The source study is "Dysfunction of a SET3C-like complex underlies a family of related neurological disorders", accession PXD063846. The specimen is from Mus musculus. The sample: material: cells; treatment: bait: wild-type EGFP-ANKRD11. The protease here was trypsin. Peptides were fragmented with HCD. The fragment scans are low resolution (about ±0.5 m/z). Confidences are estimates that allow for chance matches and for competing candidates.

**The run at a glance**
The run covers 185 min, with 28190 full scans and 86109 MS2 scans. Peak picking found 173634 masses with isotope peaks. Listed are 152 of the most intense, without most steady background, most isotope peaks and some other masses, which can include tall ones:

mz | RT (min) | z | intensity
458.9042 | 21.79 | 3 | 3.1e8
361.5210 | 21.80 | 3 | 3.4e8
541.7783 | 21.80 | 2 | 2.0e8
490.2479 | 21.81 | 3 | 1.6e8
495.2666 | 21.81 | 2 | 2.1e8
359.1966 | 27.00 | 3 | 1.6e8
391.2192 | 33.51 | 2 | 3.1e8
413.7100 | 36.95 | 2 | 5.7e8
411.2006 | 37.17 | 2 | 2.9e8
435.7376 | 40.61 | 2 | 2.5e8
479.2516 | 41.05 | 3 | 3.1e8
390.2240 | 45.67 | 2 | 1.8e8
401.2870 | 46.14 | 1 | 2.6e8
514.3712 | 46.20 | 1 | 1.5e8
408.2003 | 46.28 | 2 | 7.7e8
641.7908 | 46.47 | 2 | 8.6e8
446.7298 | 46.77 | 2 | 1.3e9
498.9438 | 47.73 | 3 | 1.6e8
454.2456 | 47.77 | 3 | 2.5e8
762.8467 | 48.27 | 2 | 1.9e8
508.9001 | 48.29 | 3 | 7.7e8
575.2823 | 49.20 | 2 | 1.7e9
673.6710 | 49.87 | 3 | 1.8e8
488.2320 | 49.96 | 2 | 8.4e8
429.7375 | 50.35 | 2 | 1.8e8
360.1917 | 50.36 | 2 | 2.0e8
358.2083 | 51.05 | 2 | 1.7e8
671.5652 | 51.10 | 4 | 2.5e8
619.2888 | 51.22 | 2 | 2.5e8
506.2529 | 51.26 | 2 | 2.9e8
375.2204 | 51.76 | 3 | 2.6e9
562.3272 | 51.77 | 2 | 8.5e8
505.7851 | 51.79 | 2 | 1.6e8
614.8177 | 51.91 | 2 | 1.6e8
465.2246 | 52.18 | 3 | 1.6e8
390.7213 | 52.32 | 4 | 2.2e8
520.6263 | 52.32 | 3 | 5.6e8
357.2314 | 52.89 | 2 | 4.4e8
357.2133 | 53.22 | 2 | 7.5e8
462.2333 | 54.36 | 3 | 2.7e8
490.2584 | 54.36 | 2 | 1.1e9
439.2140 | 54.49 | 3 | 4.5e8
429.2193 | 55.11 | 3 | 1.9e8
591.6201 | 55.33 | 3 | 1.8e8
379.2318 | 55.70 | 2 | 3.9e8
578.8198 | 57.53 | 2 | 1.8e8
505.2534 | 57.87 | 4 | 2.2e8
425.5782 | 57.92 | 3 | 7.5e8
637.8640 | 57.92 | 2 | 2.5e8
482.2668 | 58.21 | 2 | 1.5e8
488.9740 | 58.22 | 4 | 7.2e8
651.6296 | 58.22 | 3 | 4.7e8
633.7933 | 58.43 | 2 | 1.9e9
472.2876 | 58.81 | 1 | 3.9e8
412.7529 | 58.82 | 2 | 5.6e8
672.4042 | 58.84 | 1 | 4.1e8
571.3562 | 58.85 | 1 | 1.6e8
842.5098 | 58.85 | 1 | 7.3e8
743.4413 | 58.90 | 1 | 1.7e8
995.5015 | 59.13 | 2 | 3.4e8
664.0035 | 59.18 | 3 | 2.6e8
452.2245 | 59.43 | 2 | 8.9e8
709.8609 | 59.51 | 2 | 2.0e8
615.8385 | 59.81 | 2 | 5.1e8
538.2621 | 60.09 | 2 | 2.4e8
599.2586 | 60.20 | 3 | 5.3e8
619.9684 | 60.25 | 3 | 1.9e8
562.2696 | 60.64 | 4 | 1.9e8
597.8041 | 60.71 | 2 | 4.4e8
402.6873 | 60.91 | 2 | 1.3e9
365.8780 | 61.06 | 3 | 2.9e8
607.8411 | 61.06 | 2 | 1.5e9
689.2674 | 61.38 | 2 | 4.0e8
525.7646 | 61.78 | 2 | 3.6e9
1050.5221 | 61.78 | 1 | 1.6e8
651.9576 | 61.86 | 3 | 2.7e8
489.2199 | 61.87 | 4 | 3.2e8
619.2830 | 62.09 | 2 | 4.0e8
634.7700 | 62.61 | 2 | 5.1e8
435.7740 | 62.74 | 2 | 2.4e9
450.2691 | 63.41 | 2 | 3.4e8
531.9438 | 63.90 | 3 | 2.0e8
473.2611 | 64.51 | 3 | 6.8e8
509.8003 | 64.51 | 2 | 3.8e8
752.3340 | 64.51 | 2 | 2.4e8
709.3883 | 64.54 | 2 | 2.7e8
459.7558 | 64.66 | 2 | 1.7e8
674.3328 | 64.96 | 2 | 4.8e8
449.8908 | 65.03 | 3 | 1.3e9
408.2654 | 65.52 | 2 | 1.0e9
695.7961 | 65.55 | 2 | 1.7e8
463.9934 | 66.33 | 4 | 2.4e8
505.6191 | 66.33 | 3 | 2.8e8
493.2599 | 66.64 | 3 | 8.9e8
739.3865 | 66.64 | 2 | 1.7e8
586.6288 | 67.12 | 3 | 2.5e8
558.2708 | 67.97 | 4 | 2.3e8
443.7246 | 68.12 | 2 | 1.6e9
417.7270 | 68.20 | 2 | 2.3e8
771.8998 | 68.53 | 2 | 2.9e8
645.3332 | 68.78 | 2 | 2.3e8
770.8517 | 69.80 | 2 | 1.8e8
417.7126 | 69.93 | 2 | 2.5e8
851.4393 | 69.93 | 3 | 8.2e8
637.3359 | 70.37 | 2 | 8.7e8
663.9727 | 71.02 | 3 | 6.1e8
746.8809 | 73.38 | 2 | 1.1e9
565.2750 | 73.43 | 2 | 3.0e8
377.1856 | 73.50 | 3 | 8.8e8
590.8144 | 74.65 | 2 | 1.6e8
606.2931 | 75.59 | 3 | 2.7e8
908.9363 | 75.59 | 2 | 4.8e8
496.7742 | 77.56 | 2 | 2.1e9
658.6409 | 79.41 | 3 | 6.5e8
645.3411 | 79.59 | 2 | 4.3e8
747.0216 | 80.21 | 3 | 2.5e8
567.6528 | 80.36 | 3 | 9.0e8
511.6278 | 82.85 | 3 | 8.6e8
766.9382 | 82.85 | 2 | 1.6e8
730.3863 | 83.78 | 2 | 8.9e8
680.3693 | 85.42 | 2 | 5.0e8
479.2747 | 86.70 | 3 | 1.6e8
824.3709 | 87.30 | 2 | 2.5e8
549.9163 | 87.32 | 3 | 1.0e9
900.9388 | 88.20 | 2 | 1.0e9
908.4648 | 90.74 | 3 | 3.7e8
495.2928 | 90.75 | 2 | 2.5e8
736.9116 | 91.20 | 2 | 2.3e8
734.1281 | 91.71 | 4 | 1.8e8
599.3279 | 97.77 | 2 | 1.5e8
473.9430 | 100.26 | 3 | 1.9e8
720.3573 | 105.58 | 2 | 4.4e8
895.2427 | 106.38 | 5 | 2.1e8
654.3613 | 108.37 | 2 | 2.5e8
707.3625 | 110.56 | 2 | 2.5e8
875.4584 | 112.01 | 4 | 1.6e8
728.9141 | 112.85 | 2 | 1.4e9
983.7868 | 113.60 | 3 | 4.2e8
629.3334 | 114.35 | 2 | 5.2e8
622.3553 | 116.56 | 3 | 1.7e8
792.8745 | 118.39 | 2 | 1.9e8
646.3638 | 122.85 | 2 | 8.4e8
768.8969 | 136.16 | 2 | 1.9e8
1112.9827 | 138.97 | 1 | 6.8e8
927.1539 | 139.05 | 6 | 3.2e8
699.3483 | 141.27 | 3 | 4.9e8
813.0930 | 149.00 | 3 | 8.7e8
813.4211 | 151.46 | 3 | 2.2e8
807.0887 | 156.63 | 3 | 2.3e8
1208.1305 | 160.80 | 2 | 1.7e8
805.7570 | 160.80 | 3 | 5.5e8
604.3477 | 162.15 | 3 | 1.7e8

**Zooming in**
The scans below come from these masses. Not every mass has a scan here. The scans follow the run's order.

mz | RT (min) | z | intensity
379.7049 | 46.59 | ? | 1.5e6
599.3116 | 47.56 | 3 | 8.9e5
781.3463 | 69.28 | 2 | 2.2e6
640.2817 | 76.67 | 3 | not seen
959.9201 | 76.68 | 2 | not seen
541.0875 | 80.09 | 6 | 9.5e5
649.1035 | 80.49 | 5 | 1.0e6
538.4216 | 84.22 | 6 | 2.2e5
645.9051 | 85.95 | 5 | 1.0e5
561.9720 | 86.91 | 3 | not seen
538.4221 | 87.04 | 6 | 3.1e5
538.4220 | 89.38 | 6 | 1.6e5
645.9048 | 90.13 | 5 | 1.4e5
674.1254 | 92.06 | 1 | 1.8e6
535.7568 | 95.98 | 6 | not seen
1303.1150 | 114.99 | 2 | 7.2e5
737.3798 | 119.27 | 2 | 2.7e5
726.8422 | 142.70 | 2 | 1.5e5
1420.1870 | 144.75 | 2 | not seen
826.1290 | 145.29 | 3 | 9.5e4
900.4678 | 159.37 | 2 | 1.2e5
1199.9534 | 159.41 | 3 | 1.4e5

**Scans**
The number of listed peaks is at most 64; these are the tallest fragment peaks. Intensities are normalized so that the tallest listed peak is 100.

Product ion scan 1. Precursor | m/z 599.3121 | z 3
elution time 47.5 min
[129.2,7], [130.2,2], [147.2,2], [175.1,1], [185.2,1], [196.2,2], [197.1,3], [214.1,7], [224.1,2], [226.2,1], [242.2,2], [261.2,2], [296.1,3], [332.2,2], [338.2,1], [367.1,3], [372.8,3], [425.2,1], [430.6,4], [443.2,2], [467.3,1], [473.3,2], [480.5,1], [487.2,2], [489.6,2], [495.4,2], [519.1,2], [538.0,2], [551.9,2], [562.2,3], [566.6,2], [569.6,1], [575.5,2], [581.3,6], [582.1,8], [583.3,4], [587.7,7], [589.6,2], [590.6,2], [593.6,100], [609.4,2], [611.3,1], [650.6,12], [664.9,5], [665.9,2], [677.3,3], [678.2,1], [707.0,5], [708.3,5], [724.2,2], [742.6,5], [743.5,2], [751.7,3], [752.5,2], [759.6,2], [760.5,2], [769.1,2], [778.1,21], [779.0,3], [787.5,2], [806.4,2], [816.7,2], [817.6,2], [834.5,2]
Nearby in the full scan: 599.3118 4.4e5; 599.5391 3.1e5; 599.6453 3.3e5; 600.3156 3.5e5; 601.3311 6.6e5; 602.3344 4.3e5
Interpretation: QIAAIHKDLEDTEANK (0.99)
Peaks accounted for:
y1-H2O	129.2
y1	147.2
a2	214.1
y2	261.2
b3-NH3	296.1
b4-NH3	367.1
y5	562.2
y10++	582.1
precursor-H2O+++	593.6
y11++	650.6
y6	677.3
y6 iso1	678.2
y12++	707.0
y13++	742.6
y14++	778.1
y7	806.4
y15++	834.5

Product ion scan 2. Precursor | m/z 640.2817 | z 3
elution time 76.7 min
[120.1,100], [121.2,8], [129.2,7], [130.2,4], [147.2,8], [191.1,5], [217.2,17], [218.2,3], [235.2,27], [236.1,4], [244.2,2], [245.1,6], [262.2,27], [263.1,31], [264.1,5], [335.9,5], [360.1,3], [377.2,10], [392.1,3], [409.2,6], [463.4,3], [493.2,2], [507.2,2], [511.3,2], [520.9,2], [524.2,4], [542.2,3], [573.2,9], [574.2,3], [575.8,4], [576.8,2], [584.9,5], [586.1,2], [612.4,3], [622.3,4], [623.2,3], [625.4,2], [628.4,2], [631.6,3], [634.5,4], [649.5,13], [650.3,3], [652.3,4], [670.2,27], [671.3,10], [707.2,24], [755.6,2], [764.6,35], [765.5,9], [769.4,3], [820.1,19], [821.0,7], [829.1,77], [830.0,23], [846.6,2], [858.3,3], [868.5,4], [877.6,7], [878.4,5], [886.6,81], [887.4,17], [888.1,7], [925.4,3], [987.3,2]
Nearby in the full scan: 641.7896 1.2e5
Interpretation: FDEDDEQDRVPPVDDK (0.99)
Peaks accounted for:
immonium F	120.1
y1	147.2
a2	235.2
y2	262.2
b2	263.1
y3	377.2
b3	392.1
y8++	463.4
b4	507.2
y9++	520.9
y5	573.2
y5 iso1	574.2
y10++	584.9
b5	622.3
b10++	625.4
y11++	649.5
y6	670.2
y6 iso1	671.3
y12++	707.2
y13++	764.6
y7	769.4
y14++	829.1
y15++	886.6

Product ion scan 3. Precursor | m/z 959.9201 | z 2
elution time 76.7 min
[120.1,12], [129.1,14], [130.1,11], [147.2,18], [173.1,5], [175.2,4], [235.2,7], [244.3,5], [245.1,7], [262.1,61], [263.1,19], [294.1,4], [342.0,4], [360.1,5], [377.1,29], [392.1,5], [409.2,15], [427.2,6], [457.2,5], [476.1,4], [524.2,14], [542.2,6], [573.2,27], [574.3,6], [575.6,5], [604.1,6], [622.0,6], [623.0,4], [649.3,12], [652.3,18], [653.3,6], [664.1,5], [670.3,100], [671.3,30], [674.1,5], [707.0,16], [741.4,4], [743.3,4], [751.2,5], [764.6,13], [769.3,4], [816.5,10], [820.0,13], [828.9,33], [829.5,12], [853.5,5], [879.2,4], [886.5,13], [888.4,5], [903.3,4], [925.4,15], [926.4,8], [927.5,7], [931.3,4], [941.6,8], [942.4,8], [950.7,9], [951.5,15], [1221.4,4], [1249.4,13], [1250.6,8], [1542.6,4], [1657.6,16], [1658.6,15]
Same neutral mass as scan 2, in a different charge state and at about the same time. Recurring here: scan 2's y5, y6, y7, y11++, y12++, y13++, y14++ and y15++.
Interpretation: FDEDDEQDRVPPVDDK (0.99)
Peaks accounted for:
y1-H2O	129.1
y1	147.2
a2	235.2
y2	262.1
b2	263.1
y3-NH3	360.1
y3	377.1
b3	392.1
y4	476.1
y5	573.2
y5 iso1	574.3
b5-H2O	604.1
b5	622.0
y11++	649.3
y6-H2O	652.3
y6	670.3
y6 iso1	671.3
y12++	707.0
b6	751.2
y13++	764.6
y7	769.3
y14-H2O++	820.0
y14++	828.9
b14++	829.5
b7	879.2
y15++	886.5
y8	925.4
y8 iso1	926.4
precursor-H2O++	950.7
a10	1221.4
b10	1249.4
b13	1542.6
b14	1657.6
b14 iso1	1658.6

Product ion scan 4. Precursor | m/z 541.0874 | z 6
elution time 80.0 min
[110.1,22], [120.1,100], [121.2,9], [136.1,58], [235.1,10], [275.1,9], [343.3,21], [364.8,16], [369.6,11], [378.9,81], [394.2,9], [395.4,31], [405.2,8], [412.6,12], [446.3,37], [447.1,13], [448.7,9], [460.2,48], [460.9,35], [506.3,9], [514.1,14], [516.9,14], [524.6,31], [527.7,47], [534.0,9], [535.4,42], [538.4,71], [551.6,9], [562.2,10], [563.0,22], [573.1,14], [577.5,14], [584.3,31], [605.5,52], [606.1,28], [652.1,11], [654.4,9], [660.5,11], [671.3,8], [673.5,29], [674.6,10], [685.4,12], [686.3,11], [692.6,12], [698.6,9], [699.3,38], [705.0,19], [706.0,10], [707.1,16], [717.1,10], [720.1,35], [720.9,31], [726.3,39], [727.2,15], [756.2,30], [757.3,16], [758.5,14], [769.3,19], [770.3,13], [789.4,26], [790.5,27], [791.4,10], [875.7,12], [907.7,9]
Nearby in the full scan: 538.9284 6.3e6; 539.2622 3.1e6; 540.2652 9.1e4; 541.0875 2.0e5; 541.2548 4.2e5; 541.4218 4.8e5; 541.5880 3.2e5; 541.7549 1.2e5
Interpretation: HHHTDGAYFGTGFPHM(ox)LFM(ox)VHPEYRPK (0.99)
Peaks accounted for:
immonium F	120.1
immonium Y	136.1
b2	275.1
b6++	343.3
b7++	378.9
b3-H2O	394.2
y6++	395.4
b8++	460.2
precursor-H2O^6	538.4
b10++	562.2
y13+++	573.1
y14+++	605.5
y10++	660.5
y16+++	673.5
y17+++	707.1
y18+++	726.3
b7	756.2
b7 iso1	757.3
y6	789.4
y12++	790.5
y14++	907.7

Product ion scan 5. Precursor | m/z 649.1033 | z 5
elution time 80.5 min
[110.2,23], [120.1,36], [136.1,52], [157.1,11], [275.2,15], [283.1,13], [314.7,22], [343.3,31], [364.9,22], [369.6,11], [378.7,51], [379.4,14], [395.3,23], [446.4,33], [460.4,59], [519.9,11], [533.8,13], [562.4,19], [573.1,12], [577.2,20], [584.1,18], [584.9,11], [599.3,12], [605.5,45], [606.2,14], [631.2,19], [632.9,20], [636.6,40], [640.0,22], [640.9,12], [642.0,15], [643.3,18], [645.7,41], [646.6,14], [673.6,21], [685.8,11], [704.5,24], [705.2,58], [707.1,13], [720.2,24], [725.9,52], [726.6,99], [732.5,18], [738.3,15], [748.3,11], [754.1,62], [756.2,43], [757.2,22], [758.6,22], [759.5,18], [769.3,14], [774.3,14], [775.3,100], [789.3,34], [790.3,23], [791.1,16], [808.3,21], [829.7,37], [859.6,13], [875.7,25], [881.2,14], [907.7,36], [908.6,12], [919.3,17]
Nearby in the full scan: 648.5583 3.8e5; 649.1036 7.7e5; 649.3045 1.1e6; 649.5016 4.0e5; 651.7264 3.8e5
The same neutral mass as scan 4, at another charge and at about the same time. The peaks in common include that scan's b7, b7++, b8++, b10++, y6, y14++, y14+++ and y16+++.
Interpretation: HHHTDGAYFGTGFPHM(ox)LFM(ox)VHPEYRPK (0.99)
Peaks accounted for:
immonium H	110.2
immonium F	120.1
immonium Y	136.1
b2	275.2
b5++	314.7
b6++	343.3
b7++	378.7
b8++	460.4
b9++	533.8
b10++	562.4
y14+++	605.5
precursor-H2O^5	645.7
y16+++	673.6
b7-H2O	738.3
b7	756.2
b7 iso1	757.2
y19+++	775.3
y6	789.3
y20+++	829.7
y14++	907.7
b8	919.3

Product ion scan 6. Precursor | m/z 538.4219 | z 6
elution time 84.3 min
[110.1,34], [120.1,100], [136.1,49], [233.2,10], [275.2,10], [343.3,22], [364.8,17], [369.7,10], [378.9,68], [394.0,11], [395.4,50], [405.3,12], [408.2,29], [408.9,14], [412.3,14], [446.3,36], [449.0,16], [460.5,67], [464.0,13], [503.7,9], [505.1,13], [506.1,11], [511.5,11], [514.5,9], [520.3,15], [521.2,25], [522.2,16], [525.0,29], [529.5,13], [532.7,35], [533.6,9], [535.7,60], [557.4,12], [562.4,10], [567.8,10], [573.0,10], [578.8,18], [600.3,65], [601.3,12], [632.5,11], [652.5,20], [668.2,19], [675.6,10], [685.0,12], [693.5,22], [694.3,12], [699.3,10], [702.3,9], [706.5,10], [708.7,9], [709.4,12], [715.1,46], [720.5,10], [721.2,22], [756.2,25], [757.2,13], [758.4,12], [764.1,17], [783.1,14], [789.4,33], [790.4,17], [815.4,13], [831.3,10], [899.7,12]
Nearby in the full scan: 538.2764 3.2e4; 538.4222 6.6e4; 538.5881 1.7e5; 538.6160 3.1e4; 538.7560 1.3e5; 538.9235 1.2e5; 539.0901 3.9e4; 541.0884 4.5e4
Against scan 5, the neutral mass is about 15.99 Da lighter. Recurring here: that scan's b2, b6++, b7, b7++, b8++, b10++ and y6. Shifted by that mass, divided by the ion's charge: that scan's y14++ to 899.7.
Interpretation: HHHTDGAYFGTGFPHM(ox)LFMVHPEYRPK (0.95)
Peaks accounted for:
immonium H	110.1
immonium F	120.1
immonium Y	136.1
b2	275.2
b6++	343.3
b7++	378.9
y6++	395.4
b3	412.3
b8++	460.5
y7++	464.0
precursor-H2O^6	535.7
b10++	562.4
y14+++ or a5	600.3
y10++	652.5
b13++	715.1
b7	756.2
b7 iso1	757.2
y6	789.4
y6 iso1	790.4
y14++	899.7

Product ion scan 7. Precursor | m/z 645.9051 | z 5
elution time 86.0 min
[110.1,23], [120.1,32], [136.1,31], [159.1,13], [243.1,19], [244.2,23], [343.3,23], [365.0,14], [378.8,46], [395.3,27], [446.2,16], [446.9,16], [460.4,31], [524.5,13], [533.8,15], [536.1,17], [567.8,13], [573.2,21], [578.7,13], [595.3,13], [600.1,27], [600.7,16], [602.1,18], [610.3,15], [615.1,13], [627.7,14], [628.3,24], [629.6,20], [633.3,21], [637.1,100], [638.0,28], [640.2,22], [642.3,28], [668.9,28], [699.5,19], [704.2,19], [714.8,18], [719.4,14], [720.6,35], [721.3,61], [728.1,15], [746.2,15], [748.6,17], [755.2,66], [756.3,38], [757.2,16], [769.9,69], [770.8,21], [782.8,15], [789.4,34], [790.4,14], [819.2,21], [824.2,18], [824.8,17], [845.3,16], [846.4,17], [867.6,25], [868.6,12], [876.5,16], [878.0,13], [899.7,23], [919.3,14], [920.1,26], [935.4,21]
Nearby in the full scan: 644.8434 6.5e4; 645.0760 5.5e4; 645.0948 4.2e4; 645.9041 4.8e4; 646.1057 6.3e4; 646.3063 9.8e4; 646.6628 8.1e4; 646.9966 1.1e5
Same neutral mass as scan 6, at another charge, but 2 min later. Shared peaks include scan 6's b6++, b7++, b8++, b13++, y6 and y14++.
Interpretation: HHHTDGAYFGTGFPHM(ox)LFMVHPEYRPK (0.60) / HHHTDGAYFGTGFPHMLFM(ox)VHPEYRPK (0.30)
Fragments explained for the first candidate:
immonium H	110.1
immonium F	120.1
immonium Y	136.1
y2	244.2
b6++	343.3
b7++	378.8
b8++	460.4
b9++	533.8
y13+++	567.8
b5-H2O	610.3
b5	628.3
b13++	714.8
y19+++	769.9
y6	789.4
y6 iso1	790.4
y14++	899.7
b8	919.3

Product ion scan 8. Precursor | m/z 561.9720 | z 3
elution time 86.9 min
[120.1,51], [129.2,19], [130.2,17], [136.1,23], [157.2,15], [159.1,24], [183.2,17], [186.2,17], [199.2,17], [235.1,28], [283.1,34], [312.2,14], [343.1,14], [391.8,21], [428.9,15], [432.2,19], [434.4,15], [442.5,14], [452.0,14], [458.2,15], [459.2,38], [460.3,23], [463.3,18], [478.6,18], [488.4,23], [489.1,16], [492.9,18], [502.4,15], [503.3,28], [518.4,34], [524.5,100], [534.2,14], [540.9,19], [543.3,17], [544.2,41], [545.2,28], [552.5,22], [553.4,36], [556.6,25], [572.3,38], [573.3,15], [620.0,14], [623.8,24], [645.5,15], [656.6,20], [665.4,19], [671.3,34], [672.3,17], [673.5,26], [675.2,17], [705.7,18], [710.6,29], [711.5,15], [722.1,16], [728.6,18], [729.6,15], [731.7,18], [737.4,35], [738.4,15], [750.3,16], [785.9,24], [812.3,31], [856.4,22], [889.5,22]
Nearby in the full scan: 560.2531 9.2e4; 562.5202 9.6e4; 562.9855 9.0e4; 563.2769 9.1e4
Interpretation: LPQVAM(ox)ATGQVLFHR (0.99)
Peaks accounted for:
immonium F	120.1
y2	312.2
y7++	428.9
y3	459.2
y14+++	524.5
y4	572.3
y4 iso1	573.3
y11++	623.8
y5	671.3
y5 iso1	672.3
y12++	673.5
y13++	737.4
y14++	785.9
y7	856.4

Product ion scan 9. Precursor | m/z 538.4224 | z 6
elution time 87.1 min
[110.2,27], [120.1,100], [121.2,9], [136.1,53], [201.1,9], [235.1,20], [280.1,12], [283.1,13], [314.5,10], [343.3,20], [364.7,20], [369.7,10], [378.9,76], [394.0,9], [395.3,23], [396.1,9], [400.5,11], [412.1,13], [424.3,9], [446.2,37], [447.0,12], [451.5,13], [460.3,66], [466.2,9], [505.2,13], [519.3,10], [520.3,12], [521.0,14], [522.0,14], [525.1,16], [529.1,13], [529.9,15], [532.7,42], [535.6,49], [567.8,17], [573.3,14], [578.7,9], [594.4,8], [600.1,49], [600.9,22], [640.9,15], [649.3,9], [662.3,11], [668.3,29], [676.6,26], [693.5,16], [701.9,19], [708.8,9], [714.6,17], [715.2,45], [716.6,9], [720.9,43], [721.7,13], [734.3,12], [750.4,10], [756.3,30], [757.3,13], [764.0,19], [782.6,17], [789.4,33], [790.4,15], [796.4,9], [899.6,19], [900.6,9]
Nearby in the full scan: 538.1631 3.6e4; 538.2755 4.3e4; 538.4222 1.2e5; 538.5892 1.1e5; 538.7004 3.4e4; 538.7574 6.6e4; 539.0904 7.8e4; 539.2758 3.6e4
The same precursor as scan 6, but 3 min later. Recurring here: scan 6's b3, b6++, b7, b7++, b8++, b13++, y6 and y14++.
Interpretation: HHHTDGAYFGTGFPHM(ox)LFMVHPEYRPK (0.70) / HHHTDGAYFGTGFPHMLFM(ox)VHPEYRPK (0.30)
Fragments explained for the first candidate:
immonium H	110.2
immonium F	120.1
immonium Y	136.1
b6++	343.3
b7++	378.9
b3	412.1
b8++	460.3
precursor-H2O^6	535.6
y14+++	600.1
b13++	715.2
y18+++	720.9
b7	756.3
b7 iso1	757.3
y12++	782.6
y6	789.4
y6 iso1	790.4
y14++	899.6

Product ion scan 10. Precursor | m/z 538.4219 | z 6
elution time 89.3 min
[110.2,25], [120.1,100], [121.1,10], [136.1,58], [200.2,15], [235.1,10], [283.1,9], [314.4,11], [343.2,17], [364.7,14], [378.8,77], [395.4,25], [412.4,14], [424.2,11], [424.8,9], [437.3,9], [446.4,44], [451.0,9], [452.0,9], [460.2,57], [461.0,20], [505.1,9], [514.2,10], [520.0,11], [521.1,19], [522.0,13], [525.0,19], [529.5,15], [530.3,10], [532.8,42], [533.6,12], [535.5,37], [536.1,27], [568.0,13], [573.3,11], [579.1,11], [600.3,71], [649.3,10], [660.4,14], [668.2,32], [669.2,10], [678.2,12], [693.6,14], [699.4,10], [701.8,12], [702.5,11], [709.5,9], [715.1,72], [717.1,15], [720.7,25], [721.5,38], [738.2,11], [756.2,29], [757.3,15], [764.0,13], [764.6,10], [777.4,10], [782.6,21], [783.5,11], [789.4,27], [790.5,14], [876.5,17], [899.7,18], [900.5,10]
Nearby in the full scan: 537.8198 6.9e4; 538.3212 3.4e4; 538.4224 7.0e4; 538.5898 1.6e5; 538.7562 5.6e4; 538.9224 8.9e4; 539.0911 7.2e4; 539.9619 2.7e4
The same precursor as scan 6, but 5 min later. A modification may sit on another residue here, which would move the fragments between the two sites. Recurring here: that scan's b6++, b7, b7++, b8++, b13++, y6, y6++ and y14++.
Interpretation: HHHTDGAYFGTGFPHMLFM(ox)VHPEYRPK (0.95)
Peaks accounted for:
immonium F	120.1
immonium Y	136.1
b6++	343.2
b7++	378.8
y6++	395.4
b8++	460.2
precursor-H2O^6	535.5
y14+++ or a5	600.3
y16+++	668.2
b13++	715.1
y11++	717.1
b7-H2O	738.2
b7	756.2
b7 iso1	757.3
y12++	782.6
y6	789.4
y6 iso1	790.5
y14++	899.7

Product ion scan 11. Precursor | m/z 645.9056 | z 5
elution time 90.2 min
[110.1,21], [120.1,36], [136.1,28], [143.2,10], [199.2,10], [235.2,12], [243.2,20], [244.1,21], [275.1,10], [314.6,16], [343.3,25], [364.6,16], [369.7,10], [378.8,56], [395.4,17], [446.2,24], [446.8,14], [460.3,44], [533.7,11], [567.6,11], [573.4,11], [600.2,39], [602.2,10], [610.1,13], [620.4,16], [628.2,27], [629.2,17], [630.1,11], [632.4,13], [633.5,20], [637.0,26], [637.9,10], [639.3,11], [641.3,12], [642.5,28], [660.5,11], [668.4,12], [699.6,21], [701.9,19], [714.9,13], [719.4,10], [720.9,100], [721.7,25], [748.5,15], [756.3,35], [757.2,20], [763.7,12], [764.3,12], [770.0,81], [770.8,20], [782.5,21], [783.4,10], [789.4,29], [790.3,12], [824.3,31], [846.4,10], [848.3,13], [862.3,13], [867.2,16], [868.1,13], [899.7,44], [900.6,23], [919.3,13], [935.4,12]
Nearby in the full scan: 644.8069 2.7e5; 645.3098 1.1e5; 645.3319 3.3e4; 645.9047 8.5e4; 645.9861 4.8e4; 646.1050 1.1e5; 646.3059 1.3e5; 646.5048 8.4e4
Same neutral mass as scan 6, in a different charge state, but 6 min later. A modification may sit on another residue here, which would move the fragments between the two sites. Recurring here: that scan's b2, b6++, b7, b7++, b8++, y6, y6++ and y14++.
Interpretation: HHHTDGAYFGTGFPHMLFM(ox)VHPEYRPK (0.85) / HHHTDGAYFGTGFPHM(ox)LFMVHPEYRPK (0.15)
Fragments explained for the first candidate:
immonium H	110.1
immonium F	120.1
immonium Y	136.1
y2	244.1
b2	275.1
b5++	314.6
b6++	343.3
b7++	378.8
y6++	395.4
b8++	460.3
b9++	533.7
y14+++	600.2
b5	628.2
b12++	641.3
precursor-H2O^5	642.5
y10++	660.5
y18+++	720.9
b7	756.3
b7 iso1	757.2
y19+++	770.0
y12++	782.5
y6	789.4
y6 iso1	790.3
y20+++	824.3
y14++	899.7
b8	919.3

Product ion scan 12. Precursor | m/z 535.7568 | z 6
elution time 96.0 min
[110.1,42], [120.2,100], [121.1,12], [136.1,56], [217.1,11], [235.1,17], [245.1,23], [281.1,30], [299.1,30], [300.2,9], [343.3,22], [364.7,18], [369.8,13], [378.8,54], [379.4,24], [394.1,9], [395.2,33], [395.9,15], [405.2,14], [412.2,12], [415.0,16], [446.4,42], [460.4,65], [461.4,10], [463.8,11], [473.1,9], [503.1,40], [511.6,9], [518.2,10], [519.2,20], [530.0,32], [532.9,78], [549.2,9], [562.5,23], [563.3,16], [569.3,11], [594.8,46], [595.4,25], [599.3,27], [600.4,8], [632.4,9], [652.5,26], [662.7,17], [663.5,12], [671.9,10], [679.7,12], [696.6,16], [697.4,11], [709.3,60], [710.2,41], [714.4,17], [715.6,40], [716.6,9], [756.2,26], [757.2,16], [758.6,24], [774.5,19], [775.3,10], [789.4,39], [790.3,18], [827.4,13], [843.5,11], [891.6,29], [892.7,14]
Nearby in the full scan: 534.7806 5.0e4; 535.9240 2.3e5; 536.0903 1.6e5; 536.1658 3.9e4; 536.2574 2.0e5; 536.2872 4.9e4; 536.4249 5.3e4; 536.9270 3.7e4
Compared with scan 6, the neutral mass is about 15.99 Da lighter. The peaks in common include that scan's b6++, b7, b7++, b8++, y6, y6++, y7++ and y10++. Shifted by that mass, divided by the ion's charge: scan 6's y14++ to 891.6.
Interpretation: HHHTDGAYFGTGFPHMLFMVHPEYRPK (0.99)
Peaks accounted for:
immonium H	110.1
immonium F	120.2
immonium Y	136.1
b6++	343.3
b7++	378.8
b3-H2O	394.1
y6++	395.2
b3	412.2
b8++	460.4
y7++	463.8
precursor-H2O^6	532.9
b10++ or y13+++	562.5
y14+++	594.8
y10++	652.5
y17+++	696.6
y18+++	715.6
b7	756.2
b7 iso1	757.2
y12++	774.5
y6	789.4
y6 iso1	790.3
y14++	891.6

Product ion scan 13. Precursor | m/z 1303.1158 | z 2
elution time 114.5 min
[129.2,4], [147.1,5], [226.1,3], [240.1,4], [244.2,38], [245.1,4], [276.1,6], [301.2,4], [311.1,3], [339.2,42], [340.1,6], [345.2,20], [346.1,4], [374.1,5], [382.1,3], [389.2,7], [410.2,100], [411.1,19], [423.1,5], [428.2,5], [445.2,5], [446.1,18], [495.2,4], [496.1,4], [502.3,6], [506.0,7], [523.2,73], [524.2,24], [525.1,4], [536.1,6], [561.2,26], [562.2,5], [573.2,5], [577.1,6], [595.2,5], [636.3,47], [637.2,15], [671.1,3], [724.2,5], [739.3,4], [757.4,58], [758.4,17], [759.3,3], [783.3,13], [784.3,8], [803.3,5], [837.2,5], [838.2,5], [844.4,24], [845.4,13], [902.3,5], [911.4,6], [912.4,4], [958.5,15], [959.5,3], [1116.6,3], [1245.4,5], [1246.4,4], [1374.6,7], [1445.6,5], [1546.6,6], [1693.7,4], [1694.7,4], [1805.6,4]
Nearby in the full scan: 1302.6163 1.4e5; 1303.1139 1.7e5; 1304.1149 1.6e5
Interpretation: unassigned

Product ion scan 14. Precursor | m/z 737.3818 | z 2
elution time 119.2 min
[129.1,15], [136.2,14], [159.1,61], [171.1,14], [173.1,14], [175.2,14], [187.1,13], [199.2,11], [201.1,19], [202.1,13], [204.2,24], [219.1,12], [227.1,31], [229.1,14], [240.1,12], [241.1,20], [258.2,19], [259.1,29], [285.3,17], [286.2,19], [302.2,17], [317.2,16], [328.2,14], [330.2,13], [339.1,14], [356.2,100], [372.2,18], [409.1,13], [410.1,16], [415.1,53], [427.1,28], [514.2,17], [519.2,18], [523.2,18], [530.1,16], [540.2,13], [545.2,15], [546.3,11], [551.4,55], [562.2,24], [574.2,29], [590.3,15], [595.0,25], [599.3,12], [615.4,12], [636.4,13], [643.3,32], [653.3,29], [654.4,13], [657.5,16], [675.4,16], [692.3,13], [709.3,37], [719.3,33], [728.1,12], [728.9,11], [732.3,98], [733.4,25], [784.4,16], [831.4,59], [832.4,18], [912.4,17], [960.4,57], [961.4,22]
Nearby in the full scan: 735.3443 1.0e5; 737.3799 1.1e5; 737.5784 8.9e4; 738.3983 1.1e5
Interpretation: LDWVEVGLQVC(cam)R (0.95)
Peaks accounted for:
immonium W	159.1
y1	175.2
a2	201.1
b2	229.1
b3	415.1
b4	514.2
y4-NH3	545.2
y4	562.2
b5	643.3
y5	675.4
y6	732.3
y6 iso1	733.4
y7	831.4
y7 iso1	832.4
b8	912.4
y8	960.4
y8 iso1	961.4

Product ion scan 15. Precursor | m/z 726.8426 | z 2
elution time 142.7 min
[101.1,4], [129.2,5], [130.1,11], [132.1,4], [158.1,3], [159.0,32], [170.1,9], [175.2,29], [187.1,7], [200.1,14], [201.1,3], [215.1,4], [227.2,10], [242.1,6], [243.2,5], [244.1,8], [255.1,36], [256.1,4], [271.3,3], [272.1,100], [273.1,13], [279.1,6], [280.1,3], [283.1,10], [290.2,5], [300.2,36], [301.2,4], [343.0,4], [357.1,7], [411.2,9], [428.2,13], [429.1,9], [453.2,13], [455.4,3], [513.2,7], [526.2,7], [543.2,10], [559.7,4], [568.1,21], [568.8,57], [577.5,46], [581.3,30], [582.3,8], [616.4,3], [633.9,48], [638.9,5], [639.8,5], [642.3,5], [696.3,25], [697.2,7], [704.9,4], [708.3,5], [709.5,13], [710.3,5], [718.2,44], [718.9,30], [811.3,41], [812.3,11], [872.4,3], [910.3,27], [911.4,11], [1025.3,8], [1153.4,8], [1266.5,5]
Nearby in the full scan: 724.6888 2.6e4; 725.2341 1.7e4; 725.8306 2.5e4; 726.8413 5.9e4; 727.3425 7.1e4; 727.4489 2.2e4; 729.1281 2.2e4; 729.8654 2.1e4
Interpretation: WLQDVDDKYDR (0.99)
Peaks accounted for:
y1-NH3	158.1
y1	175.2
a2	272.1
b2-NH3	283.1
y2	290.2
b2	300.2
b3-NH3	411.2
b3	428.2
y3	453.2
y8++	513.2
b4-NH3	526.2
b4	543.2
y9++	577.5
y4	581.3
y4 iso1	582.3
y10++	633.9
b5	642.3
y5	696.3
y5 iso1	697.2
precursor-H2O++	718.2
y6	811.3
y6 iso1	812.3
b7	872.4
y7	910.3
y7 iso1	911.4
y8	1025.3
y9	1153.4
y10	1266.5

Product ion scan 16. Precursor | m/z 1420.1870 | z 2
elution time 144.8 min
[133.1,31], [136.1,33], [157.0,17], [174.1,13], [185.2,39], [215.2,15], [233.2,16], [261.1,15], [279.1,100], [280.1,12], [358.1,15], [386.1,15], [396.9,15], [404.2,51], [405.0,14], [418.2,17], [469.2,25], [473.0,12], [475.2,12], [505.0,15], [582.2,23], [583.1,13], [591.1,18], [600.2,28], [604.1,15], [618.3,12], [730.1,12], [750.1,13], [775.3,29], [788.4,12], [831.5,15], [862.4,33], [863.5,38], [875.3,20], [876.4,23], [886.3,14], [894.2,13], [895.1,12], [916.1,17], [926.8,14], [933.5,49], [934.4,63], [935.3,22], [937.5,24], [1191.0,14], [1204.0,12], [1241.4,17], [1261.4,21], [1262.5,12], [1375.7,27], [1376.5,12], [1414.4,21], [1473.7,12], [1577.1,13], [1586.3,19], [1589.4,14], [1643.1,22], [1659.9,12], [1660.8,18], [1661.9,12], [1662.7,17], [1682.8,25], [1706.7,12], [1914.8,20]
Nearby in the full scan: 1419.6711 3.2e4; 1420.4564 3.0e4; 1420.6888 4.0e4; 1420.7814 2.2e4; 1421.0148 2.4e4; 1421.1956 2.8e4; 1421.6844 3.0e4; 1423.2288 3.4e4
Interpretation: ENC(cam)TLQFESAWVLTNIASGNSLQTR (0.90)
Peaks accounted for:
y1-H2O	157.0
b3-H2O	386.1
y3	404.2
y3 iso1	405.0
b4	505.0
b5-H2O	600.2
y5	604.1
b5	618.3
y7	775.3
y8	862.4
b7-H2O	875.3
b7-NH3	876.4
y9	933.5
y12	1261.4
y12 iso1	1262.5
y14	1473.7
y15	1659.9
b14-NH3	1662.7

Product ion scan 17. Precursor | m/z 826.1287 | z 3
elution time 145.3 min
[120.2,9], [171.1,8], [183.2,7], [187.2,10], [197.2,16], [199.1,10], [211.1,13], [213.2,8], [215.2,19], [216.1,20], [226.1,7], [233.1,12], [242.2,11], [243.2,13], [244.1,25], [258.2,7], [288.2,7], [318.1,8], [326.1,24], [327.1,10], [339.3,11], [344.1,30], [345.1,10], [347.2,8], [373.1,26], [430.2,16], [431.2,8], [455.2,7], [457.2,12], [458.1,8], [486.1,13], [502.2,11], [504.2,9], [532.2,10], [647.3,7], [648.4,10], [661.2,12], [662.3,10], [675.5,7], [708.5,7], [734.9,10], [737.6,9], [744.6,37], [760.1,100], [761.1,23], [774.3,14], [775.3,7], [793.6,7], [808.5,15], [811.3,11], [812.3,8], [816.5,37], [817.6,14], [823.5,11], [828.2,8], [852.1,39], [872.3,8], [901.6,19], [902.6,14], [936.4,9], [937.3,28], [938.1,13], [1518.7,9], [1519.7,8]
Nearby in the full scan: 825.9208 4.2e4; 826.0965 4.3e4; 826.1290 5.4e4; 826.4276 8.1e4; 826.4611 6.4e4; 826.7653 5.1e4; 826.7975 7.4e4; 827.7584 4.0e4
Interpretation: ITELFAVALPQLLAK(cam)YSVDAEK (0.70) / other (0.30)
Peaks accounted for:
immonium F	120.2
a2	187.2
b2-H2O	197.2
b2	215.2
y2-H2O	258.2
b3-H2O	326.1
b3	344.1
y3	347.2
b4	457.2
y6	648.4
b6	675.5
y13++	760.1
b7	774.3
b7 iso1	775.3
y7	811.3
y14++	816.5
y15++	852.1
y16++	901.6
y17++	937.3
y13	1518.7
y13 iso1	1519.7

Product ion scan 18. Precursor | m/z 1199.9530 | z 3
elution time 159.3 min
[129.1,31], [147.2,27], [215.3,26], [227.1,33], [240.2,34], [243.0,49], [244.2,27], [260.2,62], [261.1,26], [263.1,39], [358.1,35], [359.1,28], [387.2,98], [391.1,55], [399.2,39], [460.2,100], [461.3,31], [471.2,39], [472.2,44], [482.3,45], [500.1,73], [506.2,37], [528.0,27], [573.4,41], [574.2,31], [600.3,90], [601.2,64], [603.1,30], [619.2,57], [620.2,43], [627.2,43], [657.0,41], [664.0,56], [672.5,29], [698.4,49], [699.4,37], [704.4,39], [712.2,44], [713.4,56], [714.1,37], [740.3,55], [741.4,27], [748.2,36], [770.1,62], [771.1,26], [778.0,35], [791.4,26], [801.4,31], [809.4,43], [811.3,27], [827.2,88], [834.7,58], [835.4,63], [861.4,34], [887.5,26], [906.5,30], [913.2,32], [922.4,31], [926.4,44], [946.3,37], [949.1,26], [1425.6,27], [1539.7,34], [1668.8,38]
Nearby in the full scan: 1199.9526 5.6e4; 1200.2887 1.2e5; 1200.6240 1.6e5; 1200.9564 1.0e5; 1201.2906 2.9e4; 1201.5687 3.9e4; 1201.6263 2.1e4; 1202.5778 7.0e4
Interpretation: GSIEIPLRDTDEVIELDFDQLPEGDEVISILK (0.90)
Peaks accounted for:
y1-H2O	129.1
y1	147.2
y2	260.2
b4	387.2
y4	460.2
y4 iso1	461.3
b5	500.1
y5	573.4
y12++	657.0
b12++	664.0
y6	672.5
b13++	713.4
b14++	770.1
y7	801.4
b15++	834.7
b13	1425.6

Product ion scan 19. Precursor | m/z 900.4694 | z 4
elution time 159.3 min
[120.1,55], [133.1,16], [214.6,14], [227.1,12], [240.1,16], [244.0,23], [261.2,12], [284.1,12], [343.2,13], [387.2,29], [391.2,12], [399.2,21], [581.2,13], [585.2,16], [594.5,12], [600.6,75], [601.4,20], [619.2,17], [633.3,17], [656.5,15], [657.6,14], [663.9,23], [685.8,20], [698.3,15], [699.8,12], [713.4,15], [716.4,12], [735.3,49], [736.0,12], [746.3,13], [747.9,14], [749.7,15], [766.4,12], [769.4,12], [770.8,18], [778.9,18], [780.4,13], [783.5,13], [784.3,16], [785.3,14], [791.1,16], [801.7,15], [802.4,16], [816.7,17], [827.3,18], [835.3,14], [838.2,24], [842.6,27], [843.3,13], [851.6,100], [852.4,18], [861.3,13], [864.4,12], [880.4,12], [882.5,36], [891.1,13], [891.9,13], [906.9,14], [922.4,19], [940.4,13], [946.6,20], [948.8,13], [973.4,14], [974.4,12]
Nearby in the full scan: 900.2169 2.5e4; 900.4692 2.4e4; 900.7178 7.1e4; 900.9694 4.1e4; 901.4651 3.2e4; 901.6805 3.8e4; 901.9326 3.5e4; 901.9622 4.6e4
Interpretation: GSIEIPLRDTDEVIELDFDQLPEGDEVISILK at M+1 (0.35) / other (0.65)
Peaks accounted for:
immonium F	120.1
b3-H2O	240.1
b4	387.2
y11++	600.6
b12++	663.9
b13++	713.4
y7-H2O	783.5
y7	801.7
b16++	891.1
y9	973.4

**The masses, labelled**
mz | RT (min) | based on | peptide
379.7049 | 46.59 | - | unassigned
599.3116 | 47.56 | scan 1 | QIAAIHKDLEDTEANK
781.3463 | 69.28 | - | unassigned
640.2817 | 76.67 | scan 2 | FDEDDEQDRVPPVDDK
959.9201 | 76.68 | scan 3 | FDEDDEQDRVPPVDDK
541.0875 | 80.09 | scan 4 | HHHTDGAYFGTGFPHM(ox)LFM(ox)VHPEYRPK
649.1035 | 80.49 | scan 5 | HHHTDGAYFGTGFPHM(ox)LFM(ox)VHPEYRPK
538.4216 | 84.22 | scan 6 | HHHTDGAYFGTGFPHM(ox)LFMVHPEYRPK
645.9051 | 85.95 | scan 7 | HHHTDGAYFGTGFPHM(ox)LFMVHPEYRPK (site uncertain)
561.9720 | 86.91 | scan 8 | LPQVAM(ox)ATGQVLFHR
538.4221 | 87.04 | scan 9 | HHHTDGAYFGTGFPHM(ox)LFMVHPEYRPK (site uncertain)
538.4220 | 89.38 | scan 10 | HHHTDGAYFGTGFPHMLFM(ox)VHPEYRPK
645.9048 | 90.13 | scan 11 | HHHTDGAYFGTGFPHMLFM(ox)VHPEYRPK (site uncertain)
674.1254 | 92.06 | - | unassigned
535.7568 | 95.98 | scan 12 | HHHTDGAYFGTGFPHMLFMVHPEYRPK
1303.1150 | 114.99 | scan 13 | unassigned
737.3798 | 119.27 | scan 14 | LDWVEVGLQVC(cam)R
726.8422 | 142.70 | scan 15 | WLQDVDDKYDR
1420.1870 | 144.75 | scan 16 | ENC(cam)TLQFESAWVLTNIASGNSLQTR
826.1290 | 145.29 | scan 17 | ITELFAVALPQLLAK(cam)YSVDAEK (uncertain)
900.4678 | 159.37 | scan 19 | GSIEIPLRDTDEVIELDFDQLPEGDEVISILK at M+1 (only a guess)
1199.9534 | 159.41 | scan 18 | GSIEIPLRDTDEVIELDFDQLPEGDEVISILK